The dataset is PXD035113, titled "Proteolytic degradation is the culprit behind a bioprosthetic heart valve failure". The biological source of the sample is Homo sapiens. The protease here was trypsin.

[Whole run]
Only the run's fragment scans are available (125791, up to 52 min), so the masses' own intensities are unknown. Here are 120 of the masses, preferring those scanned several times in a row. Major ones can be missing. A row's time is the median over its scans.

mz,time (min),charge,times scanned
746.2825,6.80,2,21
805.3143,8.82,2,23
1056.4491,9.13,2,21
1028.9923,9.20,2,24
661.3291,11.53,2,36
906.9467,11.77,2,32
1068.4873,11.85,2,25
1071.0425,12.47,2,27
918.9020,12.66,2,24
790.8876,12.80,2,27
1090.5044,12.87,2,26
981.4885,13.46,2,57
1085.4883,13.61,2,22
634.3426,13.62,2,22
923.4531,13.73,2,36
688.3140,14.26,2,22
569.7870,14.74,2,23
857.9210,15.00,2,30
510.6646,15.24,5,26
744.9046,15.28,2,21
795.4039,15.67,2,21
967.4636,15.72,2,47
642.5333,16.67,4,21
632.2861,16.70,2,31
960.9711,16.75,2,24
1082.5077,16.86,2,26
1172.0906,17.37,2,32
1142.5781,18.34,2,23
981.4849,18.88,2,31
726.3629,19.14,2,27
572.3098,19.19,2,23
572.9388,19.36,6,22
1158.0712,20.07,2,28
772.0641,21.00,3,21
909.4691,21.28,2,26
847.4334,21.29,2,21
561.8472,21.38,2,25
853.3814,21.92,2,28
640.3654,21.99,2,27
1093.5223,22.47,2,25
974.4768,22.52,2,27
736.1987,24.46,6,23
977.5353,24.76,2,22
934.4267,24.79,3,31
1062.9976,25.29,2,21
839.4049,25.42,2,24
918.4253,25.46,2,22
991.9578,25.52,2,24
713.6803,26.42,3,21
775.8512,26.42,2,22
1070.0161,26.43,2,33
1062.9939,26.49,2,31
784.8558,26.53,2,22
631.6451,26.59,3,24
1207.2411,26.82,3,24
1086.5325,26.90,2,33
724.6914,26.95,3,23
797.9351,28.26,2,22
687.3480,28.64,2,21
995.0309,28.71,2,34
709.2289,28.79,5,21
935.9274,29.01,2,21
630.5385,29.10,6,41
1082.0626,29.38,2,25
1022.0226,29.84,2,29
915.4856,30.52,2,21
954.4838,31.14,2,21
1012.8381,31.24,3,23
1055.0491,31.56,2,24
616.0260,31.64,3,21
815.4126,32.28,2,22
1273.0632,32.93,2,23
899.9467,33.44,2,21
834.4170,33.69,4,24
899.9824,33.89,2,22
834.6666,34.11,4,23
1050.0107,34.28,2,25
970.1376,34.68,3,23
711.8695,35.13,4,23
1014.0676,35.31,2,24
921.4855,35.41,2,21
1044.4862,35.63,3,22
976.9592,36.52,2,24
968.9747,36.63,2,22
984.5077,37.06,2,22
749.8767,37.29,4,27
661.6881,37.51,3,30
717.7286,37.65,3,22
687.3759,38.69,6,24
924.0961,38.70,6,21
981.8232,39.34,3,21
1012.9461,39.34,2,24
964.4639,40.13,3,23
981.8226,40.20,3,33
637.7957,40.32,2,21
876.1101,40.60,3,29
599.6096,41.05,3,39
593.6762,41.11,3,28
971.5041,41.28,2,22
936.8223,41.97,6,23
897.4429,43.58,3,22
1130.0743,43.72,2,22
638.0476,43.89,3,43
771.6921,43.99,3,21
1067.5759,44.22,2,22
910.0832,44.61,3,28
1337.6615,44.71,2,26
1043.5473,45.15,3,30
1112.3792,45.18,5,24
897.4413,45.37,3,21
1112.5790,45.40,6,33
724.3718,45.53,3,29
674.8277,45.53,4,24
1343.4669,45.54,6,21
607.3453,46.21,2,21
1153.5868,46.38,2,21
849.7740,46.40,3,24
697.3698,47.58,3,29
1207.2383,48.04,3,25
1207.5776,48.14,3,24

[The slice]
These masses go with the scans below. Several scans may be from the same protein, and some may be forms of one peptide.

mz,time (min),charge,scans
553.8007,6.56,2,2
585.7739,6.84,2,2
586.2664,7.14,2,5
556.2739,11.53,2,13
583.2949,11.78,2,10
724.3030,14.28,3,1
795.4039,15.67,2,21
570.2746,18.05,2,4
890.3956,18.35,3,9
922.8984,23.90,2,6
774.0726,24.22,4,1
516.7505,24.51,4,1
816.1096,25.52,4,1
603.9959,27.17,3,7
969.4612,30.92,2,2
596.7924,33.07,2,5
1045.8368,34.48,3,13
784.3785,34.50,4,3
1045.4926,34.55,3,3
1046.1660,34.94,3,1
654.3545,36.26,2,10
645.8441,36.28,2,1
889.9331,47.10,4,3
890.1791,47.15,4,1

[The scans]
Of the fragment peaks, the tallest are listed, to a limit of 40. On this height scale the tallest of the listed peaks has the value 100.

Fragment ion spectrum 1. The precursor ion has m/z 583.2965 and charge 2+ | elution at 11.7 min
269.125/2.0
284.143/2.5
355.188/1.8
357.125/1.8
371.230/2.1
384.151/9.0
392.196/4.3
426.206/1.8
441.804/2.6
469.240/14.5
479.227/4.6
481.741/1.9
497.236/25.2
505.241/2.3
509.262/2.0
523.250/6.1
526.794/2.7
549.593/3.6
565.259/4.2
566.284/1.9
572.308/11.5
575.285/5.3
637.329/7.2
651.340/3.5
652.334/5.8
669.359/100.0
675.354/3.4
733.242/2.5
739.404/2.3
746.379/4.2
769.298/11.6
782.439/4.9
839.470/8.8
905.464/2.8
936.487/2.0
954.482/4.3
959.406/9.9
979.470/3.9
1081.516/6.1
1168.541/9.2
Likeliest peptide: DPNGLPPEAQK
Conf.: good, 90%
From: Retinol-binding protein 4 (RBP4, P02753)
Fragment matches:
ion	m/z
internal-PNG	269.125
b4+	384.151
a5+	469.240
b5-H2O+	479.227
b5+	497.236
internal-PPEAQ	523.250
y5+	572.308
y6-H2O+	651.340
y6-NH3+	652.334
y6+	669.359
y7+	782.439
y8+	839.470
y9-NH3+	936.487

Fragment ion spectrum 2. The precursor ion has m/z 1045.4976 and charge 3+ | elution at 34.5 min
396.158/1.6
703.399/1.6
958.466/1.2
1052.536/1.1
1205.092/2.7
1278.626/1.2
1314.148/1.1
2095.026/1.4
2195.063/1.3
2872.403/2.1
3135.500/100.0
Likeliest peptide: no reliable match

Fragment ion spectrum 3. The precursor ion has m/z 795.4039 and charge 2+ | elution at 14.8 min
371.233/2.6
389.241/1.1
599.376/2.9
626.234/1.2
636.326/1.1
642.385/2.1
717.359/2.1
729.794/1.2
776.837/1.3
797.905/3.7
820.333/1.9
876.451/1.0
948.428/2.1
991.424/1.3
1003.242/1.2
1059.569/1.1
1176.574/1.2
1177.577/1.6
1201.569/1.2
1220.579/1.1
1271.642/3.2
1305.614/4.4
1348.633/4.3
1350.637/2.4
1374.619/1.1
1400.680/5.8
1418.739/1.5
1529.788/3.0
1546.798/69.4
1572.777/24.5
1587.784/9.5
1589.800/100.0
Likeliest peptide: LKEC(cam)C(cam)DK(cam)PLLEK
Conf.: speculative, 25%
Not ruled out: LKEC(cam)C(cam)D(cam)KPLLEK (speculative, 15%); something else (tentative, 60%)
The doubt is over which residue is modified.
From: Albumin (ALB, P02769, Bos taurus), a common contaminant, if the peptide is right
Fragment matches, assuming the first:
ion	m/z
b3+	371.233
y3+	389.241
y5+	599.376
b7+	991.424
y8+	1059.569
b9+	1201.569
y10+	1348.633
prec+	1589.800

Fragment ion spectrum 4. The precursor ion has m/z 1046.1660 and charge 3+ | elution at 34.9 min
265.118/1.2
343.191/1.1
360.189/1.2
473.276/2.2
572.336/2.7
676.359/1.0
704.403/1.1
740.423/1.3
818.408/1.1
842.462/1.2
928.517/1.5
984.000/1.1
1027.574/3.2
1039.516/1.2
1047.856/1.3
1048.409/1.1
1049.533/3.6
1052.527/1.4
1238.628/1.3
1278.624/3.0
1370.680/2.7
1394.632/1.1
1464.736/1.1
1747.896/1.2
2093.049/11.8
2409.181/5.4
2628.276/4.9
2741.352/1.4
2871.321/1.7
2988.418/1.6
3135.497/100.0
Likeliest peptide: TYMLAFDVNDEKNWGLSVYADKPETTK picked at isotope +1
Conf.: tentative, 40%
Not ruled out: TYMLAFDVNDEKN(deam)WGLSVYADKPETTK (speculative, 25%); something else (speculative, 35%)
The extra dalton could be deamidation or an isotope peak.
From: Alpha-1-acid glycoprotein 1 (ORM1, P02763), if the peptide is right
Fragment matches, assuming the first:
ion	m/z
b2+	265.118
y12++	676.359
y9+	1052.527
y11+	1238.628
y22++	1278.624
y24++	1370.680
y21+	2409.181
b25-NH3+	2871.321
prec+	3135.497

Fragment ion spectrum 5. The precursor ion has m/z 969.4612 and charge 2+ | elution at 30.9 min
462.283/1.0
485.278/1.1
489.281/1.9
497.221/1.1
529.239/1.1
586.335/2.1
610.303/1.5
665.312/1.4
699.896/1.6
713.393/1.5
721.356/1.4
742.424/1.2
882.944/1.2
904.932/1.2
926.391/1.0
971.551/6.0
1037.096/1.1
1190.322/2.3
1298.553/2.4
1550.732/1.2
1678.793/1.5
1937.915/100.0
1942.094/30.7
Likeliest peptide: WFYIASAFRNEEYNK
Conf.: tentative, 60%
Not ruled out: something else (tentative, 40%)
From: Alpha-1-acid glycoprotein 1 (ORM1, P02763) (or a close relative), if the peptide is right
Fragment matches:
ion	m/z
b3+	497.221
b4+	610.303
y12++	721.356
prec+	1937.915

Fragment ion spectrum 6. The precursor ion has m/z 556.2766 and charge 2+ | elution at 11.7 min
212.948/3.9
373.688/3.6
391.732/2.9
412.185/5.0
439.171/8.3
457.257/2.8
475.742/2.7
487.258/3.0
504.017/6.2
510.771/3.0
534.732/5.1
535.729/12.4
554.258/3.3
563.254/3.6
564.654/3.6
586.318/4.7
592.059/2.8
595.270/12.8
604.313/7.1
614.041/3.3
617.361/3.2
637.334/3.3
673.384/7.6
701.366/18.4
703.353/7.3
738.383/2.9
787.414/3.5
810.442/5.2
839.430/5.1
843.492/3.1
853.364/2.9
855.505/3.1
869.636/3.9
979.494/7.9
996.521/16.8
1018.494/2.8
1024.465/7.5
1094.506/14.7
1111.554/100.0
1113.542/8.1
Likeliest peptide: DWHRPC(cam)LK
Conf.: firm, 98%
From: Cysteine-rich protein 1 (CRIP1, P50238)
Fragment matches:
ion	m/z
b3+	439.171
b4+	595.270
y5+	673.384
y6+	810.442
y7-NH3+	979.494
y7+	996.521
prec+	1111.554

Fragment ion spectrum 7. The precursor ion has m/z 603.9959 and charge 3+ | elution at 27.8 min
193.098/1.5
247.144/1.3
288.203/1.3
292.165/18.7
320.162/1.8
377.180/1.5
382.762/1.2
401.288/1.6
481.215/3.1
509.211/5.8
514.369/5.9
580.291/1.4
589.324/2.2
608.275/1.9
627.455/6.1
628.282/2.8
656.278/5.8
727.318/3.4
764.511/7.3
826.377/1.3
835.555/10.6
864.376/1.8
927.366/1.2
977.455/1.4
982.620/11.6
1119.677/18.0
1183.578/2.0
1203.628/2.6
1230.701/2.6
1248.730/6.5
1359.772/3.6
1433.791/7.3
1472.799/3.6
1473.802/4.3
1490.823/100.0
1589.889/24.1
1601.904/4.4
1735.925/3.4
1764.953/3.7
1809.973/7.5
Likeliest peptide: (cam)-YVGGQEHFAHLLILR
Conf.: good, 85%
Not ruled out: something else (speculative, 15%)
From: Alpha-1-acid glycoprotein 1 (ORM1, P02763)
Fragment matches:
ion	m/z
a1+	193.098
y2+	288.203
a2+	292.165
b2+	320.162
b3+	377.180
y6++	382.762
y3+	401.288
y4+	514.369
y5+	627.455
y6+	764.511
y7+	835.555
y8+	982.620
y9+	1119.677
y10-H2O+	1230.701
y10+	1248.730
y11-NH3+	1359.772
y12+	1433.791
y13-H2O+	1472.799
y13-NH3+	1473.802
y13+	1490.823
y14+	1589.889
prec+	1809.973

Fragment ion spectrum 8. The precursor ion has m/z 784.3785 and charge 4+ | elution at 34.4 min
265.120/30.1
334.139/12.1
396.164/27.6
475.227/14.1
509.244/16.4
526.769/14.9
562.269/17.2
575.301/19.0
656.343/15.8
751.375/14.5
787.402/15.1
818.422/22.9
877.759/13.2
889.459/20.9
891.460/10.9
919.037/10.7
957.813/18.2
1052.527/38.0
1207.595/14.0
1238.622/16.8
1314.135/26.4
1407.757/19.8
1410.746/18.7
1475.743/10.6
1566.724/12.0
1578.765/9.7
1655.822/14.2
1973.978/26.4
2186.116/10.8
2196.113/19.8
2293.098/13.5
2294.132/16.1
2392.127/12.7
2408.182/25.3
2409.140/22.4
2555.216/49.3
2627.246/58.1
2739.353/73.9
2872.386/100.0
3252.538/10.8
Likeliest peptide: unidentified

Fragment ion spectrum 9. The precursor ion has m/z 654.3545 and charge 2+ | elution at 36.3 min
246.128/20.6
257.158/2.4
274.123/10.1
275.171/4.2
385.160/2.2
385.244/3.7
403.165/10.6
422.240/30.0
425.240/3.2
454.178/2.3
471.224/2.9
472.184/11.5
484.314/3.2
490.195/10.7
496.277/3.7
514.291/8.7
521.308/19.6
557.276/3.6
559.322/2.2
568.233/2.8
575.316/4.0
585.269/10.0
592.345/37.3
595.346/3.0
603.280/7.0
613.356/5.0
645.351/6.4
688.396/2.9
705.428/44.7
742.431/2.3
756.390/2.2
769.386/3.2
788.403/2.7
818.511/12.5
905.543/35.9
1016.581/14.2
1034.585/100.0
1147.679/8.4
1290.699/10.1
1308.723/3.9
Likeliest peptide: C(cam)IESLIAVFQK
Conf.: firm, 99%
From: Protein S100-A11 (S100A11, P31949)
Fragment matches:
ion	m/z
a2+	246.128
b2+	274.123
y2+	275.171
internal-SLIA	385.244
b3+	403.165
y3+	422.240
b4-H2O+	472.184
b4+	490.195
y4+	521.308
y5-NH3+	575.316
b5-H2O+	585.269
y5+	592.345
b5+	603.280
prec-H2O++	645.351
y6-NH3+	688.396
y6+	705.428
b7-H2O+	769.386
y7+	818.511
y8+	905.543
y9-H2O+	1016.581
y9+	1034.585
y10+	1147.679

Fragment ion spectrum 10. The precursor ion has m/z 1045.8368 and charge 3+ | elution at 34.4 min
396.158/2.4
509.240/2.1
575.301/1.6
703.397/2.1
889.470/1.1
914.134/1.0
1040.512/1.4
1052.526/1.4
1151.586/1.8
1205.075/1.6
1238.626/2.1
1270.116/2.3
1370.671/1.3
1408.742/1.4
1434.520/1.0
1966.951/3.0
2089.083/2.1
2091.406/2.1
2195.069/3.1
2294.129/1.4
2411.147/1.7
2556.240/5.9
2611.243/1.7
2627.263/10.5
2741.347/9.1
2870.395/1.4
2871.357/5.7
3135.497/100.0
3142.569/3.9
Likeliest peptide: TYMLAFDVNDEKNWGLSVYADKPETTK
Conf.: firm, 99%
From: Alpha-1-acid glycoprotein 1 (ORM1, P02763)
Fragment matches:
ion	m/z
b3+	396.158
b4+	509.240
y5+	575.301
y6+	703.397
y8+	889.470
y9+	1052.526
y10+	1151.586
y21++	1205.075
y11+	1238.626
y22-NH3++	1270.116
y24++	1370.671
y13+	1408.742
y19+	2195.069
y20+	2294.129
y22+	2556.240
y23+	2627.263
y25+	2871.357
prec+	3135.497

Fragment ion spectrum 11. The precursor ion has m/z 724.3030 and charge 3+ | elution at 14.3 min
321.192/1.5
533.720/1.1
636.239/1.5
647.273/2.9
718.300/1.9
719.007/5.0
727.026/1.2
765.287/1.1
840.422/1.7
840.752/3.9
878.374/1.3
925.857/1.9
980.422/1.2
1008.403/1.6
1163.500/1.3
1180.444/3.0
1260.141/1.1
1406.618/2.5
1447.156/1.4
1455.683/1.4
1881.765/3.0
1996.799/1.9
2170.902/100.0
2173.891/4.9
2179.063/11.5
Likeliest peptide: (cam)-VHKEC(cam)C(cam)HGDLLEC(cam)ADDR
Conf.: speculative, 15%
Not ruled out: VHKEC(cam)C(cam)H(cam)GDLLEC(cam)ADDR (speculative, 5%); VH(cam)KEC(cam)C(cam)HGDLLEC(cam)ADDR (speculative, 5%); VHK(cam)EC(cam)C(cam)HGDLLEC(cam)ADDR (speculative, 5%); something else (fair, 70%)
The doubt is over which residue is modified.
From: Albumin (ALB, P02769, Bos taurus), a common contaminant, if the peptide is right
Fragment matches, assuming the first:
ion	m/z
y5+	636.239
b10++	647.273
prec-H2O+++	718.300
y6+	765.287
y7+	878.374
a7+	980.422
b7+	1008.403
y10+	1163.500
b9+	1180.444
b11+	1406.618
b15+	1881.765
b16+	1996.799
prec+	2170.902

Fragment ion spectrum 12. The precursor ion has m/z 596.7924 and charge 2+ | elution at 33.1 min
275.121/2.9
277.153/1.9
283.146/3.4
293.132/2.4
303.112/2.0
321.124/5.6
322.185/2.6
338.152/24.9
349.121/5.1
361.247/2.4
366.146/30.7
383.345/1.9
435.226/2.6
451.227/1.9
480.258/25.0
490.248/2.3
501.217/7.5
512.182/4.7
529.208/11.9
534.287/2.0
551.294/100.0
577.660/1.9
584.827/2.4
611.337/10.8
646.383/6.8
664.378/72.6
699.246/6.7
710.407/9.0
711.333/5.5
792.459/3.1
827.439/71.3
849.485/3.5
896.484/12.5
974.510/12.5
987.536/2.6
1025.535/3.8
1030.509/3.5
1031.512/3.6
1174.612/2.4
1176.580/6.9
Likeliest peptide: W(diox)FYIASAFR
Conf.: good, 90%
From: Alpha-1-acid glycoprotein 1 (ORM1, P02763) (or a close relative)
Fragment matches:
ion	m/z
internal-YI	277.153
y2+	322.185
a2+	338.152
b2+	366.146
internal-YIAS	435.226
y4+	480.258
a3+	501.217
b3+	529.208
y5+	551.294
y6+	664.378
y7+	827.439
y8+	974.510

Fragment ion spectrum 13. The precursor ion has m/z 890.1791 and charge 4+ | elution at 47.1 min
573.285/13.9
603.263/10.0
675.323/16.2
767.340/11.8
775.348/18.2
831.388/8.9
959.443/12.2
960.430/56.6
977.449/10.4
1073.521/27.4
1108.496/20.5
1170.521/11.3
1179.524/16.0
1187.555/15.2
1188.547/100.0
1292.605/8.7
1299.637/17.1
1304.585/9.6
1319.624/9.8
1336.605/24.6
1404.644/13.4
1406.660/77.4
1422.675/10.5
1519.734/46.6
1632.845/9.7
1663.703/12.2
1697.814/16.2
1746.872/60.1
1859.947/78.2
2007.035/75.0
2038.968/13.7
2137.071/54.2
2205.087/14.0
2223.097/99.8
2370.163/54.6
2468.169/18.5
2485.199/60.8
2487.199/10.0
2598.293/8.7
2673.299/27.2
Likeliest peptide: KLDTN(deam)SDGQLDFSEFLNLIGGLAMAC(cam)HDSFLK
Conf.: good, 95%
From: Protein S100-A11 (S100A11, P31949)
Fragment matches:
ion	m/z
b5+	573.285
y12++	675.323
b14-H2O++	767.340
b7+	775.348
y8-H2O+	959.443
b9+	960.430
y8+	977.449
b10+	1073.521
y9+	1108.496
b11-H2O+	1170.521
y10+	1179.524
b11+	1188.547
y11+	1292.605
y23++	1299.637
b13-H2O+	1404.644
y13+	1406.660
y14+	1519.734
y15+	1632.845
b31-NH3++	1697.814
y16+	1746.872
y17+	1859.947
y18+	2007.035
b18+	2038.968
y20-H2O+	2205.087
y20+	2223.097
y21+	2370.163
y22-NH3+	2468.169
y22+	2485.199
y23+	2598.293

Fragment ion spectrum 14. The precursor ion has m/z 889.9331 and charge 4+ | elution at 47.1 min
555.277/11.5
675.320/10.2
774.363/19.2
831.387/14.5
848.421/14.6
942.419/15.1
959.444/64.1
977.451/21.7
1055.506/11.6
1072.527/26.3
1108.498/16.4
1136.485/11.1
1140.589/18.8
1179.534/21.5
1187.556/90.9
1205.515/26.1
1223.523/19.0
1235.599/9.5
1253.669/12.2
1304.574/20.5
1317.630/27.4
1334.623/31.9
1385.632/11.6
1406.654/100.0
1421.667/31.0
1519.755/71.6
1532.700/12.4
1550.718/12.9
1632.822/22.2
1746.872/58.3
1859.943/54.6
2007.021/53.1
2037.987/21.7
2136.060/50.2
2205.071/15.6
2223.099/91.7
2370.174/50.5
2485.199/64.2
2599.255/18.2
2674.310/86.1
Relative to scan 13, this peptide measures about 0.98 Da lighter. The peaks in common include that scan's y14+, y15+, y16+, y17+, y18+, y20+, y21+ and y22+. Shifted by that mass: scan 13's b7+ to 774.363, b9+ to 959.444, b10+ to 1072.527, b11+ to 1187.556, b18+ to 2037.987.
Likeliest peptide: KLDTNSDGQLDFSEFLNLIGGLAMAC(cam)HDSFLK
Conf.: firm, 99%
From: Protein S100-A11 (S100A11, P31949)
Fragment matches:
ion	m/z
b5-NH3+	555.277
y12++	675.320
b7+	774.363
b8+	831.387
b9-NH3+	942.419
b9+	959.444
y8+	977.451
b10-NH3+	1055.506
b10+	1072.527
y9+	1108.498
y10+	1179.534
b11+	1187.556
b25-NH3++	1317.630
b12+	1334.623
y13+	1406.654
b13+	1421.667
y14+	1519.755
b14-H2O+	1532.700
b14+	1550.718
y15+	1632.822
y16+	1746.872
y17+	1859.943
y18+	2007.021
b18+	2037.987
y19+	2136.060
y20-H2O+	2205.071
y20+	2223.099
y21+	2370.174
y22+	2485.199

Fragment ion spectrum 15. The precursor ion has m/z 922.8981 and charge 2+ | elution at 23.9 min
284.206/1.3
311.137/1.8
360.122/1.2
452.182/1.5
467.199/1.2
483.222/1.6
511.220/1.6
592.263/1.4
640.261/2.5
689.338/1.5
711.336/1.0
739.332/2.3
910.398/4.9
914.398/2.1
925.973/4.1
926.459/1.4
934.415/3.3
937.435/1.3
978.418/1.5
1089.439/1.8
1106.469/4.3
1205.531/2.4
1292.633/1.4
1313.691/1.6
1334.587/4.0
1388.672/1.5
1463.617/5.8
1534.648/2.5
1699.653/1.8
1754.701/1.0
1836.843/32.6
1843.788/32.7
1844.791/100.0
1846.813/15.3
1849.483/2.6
Likeliest peptide: YFAEEVQC(cam)EGNSFHK
Conf.: good, 90%
From: Cysteine and glycine-rich protein 1 (CSRP1, P21291)
Fragment matches:
ion	m/z
b2+	311.137
a4+	483.222
b4+	511.220
b5+	640.261
y6+	689.338
a6+	711.336
b6+	739.332
prec-NH3++	914.398
y8+	978.418
y9-NH3+	1089.439
y9+	1106.469
y10+	1205.531
y11+	1334.587
y12+	1463.617
y13+	1534.648
prec+	1844.791

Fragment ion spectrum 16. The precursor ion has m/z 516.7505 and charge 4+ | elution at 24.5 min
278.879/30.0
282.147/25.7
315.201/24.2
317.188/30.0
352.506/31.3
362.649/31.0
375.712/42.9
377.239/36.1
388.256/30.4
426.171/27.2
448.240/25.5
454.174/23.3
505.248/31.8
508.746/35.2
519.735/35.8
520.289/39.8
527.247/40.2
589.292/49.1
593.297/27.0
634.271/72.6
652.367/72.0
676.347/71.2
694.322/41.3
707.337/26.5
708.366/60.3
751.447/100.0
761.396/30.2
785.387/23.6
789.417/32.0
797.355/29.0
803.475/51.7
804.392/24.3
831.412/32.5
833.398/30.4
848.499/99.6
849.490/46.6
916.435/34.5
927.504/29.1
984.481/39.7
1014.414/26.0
Likeliest peptide: AEGGQC(cam)PSLLFDLRDETR
Conf.: tentative, 60%
Not ruled out: something else (tentative, 40%)
From: Integrin alpha-IIb (ITGA2B, P08514), if the peptide is right
Fragment matches:
ion	m/z
y5+	676.347
y6+	789.417

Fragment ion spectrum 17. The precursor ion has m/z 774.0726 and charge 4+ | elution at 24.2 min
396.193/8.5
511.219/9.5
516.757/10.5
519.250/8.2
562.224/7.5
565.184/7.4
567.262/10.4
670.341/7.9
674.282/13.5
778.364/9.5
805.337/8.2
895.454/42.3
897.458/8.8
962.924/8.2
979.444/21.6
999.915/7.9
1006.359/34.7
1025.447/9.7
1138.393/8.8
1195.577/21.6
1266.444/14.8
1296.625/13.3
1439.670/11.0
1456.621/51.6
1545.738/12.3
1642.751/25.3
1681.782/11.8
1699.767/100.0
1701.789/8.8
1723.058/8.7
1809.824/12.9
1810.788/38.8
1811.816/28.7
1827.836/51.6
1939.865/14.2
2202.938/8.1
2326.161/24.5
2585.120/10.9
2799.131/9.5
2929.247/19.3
Likeliest peptide: FFTDYGC(cam)DMEQGSVC(cam)TYHPGAVHC(cam)VR
Conf.: firm, 99%
From: Sushi domain-containing protein 2 (SUSD2, Q9UGT4)
Fragment matches:
ion	m/z
b3+	396.193
b4+	511.219
y9++	516.757
y13+++	519.250
y15+++	567.262
y5+	670.341
b5+	674.282
y13++	778.364
y8+	895.454
b8+	1006.359
y10+	1195.577
b10+	1266.444
y11+	1296.625
y14+	1642.751
y15-H2O+	1681.782
y15+	1699.767
y16-H2O+	1809.824
y16-NH3+	1810.788
y16+	1827.836
y17-NH3+	1939.865
y19+	2202.938
y24+	2799.131

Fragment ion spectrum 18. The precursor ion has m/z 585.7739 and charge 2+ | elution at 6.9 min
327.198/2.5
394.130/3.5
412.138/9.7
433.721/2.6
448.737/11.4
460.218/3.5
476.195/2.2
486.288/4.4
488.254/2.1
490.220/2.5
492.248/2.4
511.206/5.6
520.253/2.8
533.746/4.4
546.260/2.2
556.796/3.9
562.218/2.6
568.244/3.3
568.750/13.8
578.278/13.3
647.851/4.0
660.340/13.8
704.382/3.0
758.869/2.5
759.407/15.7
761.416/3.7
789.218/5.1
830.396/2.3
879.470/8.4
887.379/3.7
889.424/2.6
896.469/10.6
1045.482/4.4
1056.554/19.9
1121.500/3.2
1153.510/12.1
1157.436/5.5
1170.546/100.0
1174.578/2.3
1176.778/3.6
Likeliest peptide: NC(cam)HVSNLNGR
Conf.: good, 90%
From: Ficolin-2 (FCN2, Q15485)
Fragment matches:
ion	m/z
b3-H2O+	394.130
b3+	412.138
y8++	448.737
b4+	511.206
y6+	660.340
y7+	759.407
y8+	896.469
prec+	1170.546

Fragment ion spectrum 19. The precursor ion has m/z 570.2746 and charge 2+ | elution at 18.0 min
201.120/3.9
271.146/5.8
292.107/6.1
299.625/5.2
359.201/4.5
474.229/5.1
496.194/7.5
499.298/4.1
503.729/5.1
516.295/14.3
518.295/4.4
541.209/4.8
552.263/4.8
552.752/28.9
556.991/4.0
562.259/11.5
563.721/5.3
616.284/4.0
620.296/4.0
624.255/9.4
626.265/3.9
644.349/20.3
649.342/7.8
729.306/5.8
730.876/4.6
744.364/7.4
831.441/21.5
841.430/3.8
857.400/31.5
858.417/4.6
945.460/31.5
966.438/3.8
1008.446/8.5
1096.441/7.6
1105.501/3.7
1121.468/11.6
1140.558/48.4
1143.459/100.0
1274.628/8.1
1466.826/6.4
Likeliest peptide: GHDWGAPPFR
Conf.: good, 90%
From: Sushi domain-containing protein 2 (SUSD2, Q9UGT4)
Fragment matches:
ion	m/z
b3-H2O+	292.107
b4+	496.194
y4+	516.295
b6+	624.255
y6+	644.349
y8+	945.460

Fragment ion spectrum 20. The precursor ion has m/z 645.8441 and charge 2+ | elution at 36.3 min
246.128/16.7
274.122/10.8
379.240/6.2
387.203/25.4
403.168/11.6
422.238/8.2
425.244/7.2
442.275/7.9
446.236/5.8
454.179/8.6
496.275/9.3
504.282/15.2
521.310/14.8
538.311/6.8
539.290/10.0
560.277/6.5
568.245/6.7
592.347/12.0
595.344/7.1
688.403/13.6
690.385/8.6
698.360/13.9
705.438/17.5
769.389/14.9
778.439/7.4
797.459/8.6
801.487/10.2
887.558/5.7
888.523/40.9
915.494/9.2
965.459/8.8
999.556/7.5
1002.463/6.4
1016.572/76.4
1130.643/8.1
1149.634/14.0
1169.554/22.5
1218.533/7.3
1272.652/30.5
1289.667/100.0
Likeliest peptide: none found

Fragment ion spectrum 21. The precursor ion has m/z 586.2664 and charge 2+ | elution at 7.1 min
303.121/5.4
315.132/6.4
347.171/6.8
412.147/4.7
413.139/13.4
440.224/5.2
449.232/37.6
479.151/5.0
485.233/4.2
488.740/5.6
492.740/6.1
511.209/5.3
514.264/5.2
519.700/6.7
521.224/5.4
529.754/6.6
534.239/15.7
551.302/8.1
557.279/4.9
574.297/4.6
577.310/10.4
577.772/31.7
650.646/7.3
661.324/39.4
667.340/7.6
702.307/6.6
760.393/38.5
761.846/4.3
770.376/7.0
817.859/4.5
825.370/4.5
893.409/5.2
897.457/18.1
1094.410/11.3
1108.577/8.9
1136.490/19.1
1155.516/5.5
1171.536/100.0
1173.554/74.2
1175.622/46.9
Relative to scan 18, the neutral mass is about 0.98 Da heavier. The peaks in common include scan 18's b4+. Shifted by that mass, divided by the ion's charge: that scan's y6+ to 661.324, y7+ to 760.393, y8+ to 897.457, y8++ to 449.232.
Likeliest peptide: NC(cam)HVSNLN(deam)GR
Conf.: fair, 75%
Not ruled out: something else (speculative, 25%)
From: Ficolin-2 (FCN2, Q15485), if the peptide is right
Fragment matches:
ion	m/z
y3+	347.171
y8-H2O++	440.224
y8++	449.232
b4+	511.209
y5+	574.297
y6+	661.324
y7+	760.393
b7+	825.370
y8+	897.457
prec+	1171.536

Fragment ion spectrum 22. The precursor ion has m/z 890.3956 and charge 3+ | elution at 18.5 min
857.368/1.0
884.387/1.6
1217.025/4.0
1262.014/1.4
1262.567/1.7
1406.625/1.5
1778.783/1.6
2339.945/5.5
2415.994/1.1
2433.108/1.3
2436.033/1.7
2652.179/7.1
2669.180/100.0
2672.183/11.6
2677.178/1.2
Likeliest peptide: VHKEC(cam)C(cam)H(cam)GDLLEC(cam)ADDRADLAK
Conf.: speculative, 10%
Not ruled out: VHK(cam)EC(cam)C(cam)HGDLLEC(cam)ADDRADLAK (speculative, 5%); (cam)-VHKEC(cam)C(cam)HGDLLEC(cam)ADDRADLAK (speculative, 5%); VHKE(cam)C(cam)C(cam)HGDLLEC(cam)ADDRADLAK (speculative, 5%); something else (fair, 75%)
The doubt is over which residue is modified.
From: Albumin (ALB, P02769, Bos taurus), a common contaminant, if the peptide is right
Fragment matches, assuming the first:
ion	m/z
prec-H2O+++	884.387
y20++	1217.025
b11+	1406.625
y20-NH3+	2415.994
prec+	2669.180

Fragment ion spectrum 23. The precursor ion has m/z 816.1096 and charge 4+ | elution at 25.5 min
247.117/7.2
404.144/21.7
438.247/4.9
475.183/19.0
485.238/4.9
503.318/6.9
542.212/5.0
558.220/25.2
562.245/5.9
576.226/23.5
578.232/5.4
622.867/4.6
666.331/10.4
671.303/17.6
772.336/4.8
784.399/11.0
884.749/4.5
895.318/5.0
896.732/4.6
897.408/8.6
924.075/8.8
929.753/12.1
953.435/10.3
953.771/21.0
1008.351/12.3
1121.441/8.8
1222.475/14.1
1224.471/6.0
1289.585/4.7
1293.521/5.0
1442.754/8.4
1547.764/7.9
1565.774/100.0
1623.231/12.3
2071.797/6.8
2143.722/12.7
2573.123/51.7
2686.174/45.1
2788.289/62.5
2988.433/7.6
Likeliest peptide: (pyro)-EYEATLEEC(cam)C(cam)AKDDPHAC(cam)YSTVFDKLK
Conf.: tentative, 40%
Not ruled out: something else (tentative, 60%)
From: Albumin (ALB, P02769, Bos taurus), a common contaminant, if the peptide is right
Fragment matches:
ion	m/z
b3+	404.144
b4+	475.183
y4+	503.318
b5-H2O+	558.220
b5+	576.226
y11++	666.331
b6-H2O+	671.303
y19+++	772.336
y23+++	929.753
y24+++	953.435
y24+++ isotope	953.771
y13-H2O+	1547.764
y13+	1565.774
y21+	2573.123
y22+	2686.174

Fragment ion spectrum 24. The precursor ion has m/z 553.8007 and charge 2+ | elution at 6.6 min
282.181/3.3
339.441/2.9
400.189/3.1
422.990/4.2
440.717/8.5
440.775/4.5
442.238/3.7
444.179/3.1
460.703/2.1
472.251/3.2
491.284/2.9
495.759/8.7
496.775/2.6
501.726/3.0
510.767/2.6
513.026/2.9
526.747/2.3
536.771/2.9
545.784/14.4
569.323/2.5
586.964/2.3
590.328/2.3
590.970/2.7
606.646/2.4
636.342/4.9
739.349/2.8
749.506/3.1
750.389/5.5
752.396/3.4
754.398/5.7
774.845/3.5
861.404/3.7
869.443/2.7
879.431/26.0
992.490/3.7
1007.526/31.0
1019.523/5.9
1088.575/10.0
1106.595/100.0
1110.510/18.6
Likeliest peptide: VKENFDKAR
Conf.: firm, 99%
From: Retinol-binding protein 4 (RBP4, P02753)
Fragment matches:
ion	m/z
y4-NH3+	472.251
y8-NH3++	495.759
y5+	636.342
y6+	750.389
y7+	879.431
y8+	1007.526
prec+	1106.595

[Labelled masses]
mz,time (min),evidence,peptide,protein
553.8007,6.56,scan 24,VKENFDKAR,RBP4
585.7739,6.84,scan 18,NC(cam)HVSNLNGR,FCN2
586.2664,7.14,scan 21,NC(cam)HVSNLN(deam)GR (uncertain),"FCN2, if the peptide is right"
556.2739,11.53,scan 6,DWHRPC(cam)LK,CRIP1
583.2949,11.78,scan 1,DPNGLPPEAQK,RBP4
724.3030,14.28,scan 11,(cam)-VHKEC(cam)C(cam)HGDLLEC(cam)ADDR (only a guess),"ALB of Bos taurus, a contaminant, if the peptide is right"
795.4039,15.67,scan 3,LKEC(cam)C(cam)DK(cam)PLLEK (only a guess),"ALB of Bos taurus, a contaminant, if the peptide is right"
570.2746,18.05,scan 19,GHDWGAPPFR,SUSD2
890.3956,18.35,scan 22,VHKEC(cam)C(cam)H(cam)GDLLEC(cam)ADDRADLAK (only a guess),"ALB of Bos taurus, a contaminant, if the peptide is right"
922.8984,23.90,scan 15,YFAEEVQC(cam)EGNSFHK,CSRP1
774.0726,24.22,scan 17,FFTDYGC(cam)DMEQGSVC(cam)TYHPGAVHC(cam)VR,SUSD2
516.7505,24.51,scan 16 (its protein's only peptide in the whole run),AEGGQC(cam)PSLLFDLRDETR (uncertain),"ITGA2B, if the peptide is right (rests on one peptide)"
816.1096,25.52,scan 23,(pyro)-EYEATLEEC(cam)C(cam)AKDDPHAC(cam)YSTVFDKLK (only a guess),"ALB of Bos taurus, a contaminant, if the peptide is right"
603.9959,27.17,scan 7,(cam)-YVGGQEHFAHLLILR,ORM1
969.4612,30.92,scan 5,WFYIASAFRNEEYNK (uncertain),"ORM1 (or a close relative), if the peptide is right"
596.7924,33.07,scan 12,W(diox)FYIASAFR,ORM1 (or a close relative)
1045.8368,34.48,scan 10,TYMLAFDVNDEKNWGLSVYADKPETTK,ORM1
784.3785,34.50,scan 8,unassigned,-
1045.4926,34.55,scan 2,unassigned,-
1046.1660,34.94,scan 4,TYMLAFDVNDEKNWGLSVYADKPETTK picked at isotope +1 (only a guess),"ORM1, if the peptide is right"
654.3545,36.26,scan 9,C(cam)IESLIAVFQK,S100A11
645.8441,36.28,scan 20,unassigned,-
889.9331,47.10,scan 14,KLDTNSDGQLDFSEFLNLIGGLAMAC(cam)HDSFLK,S100A11
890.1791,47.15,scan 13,KLDTN(deam)SDGQLDFSEFLNLIGGLAMAC(cam)HDSFLK,S100A11

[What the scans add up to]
- Scans 1 and 24: 2 peptides of Retinol-binding protein 4 (RBP4, P02753). These scans cover residues 29-37 and 158-168 of its 201 residues.
- Scans 7, 10 and 12: 3 peptides of Alpha-1-acid glycoprotein 1 (ORM1, P02763). These scans cover residues 43-51, 109-123 and 127-153 of its 201 residues. 1 of the peptides could also come from a close relative. Scans 4 and 5 may belong here too.
- Scans 9, 13 and 14: 2 peptides of Protein S100-A11 (S100A11, P31949). These scans cover residues 13-23 and 66-97 of its 105 residues.
- Scans 17 and 19: 2 peptides of Sushi domain-containing protein 2 (SUSD2, Q9UGT4). These scans cover residues 327-352 and 389-398 of its 822 residues.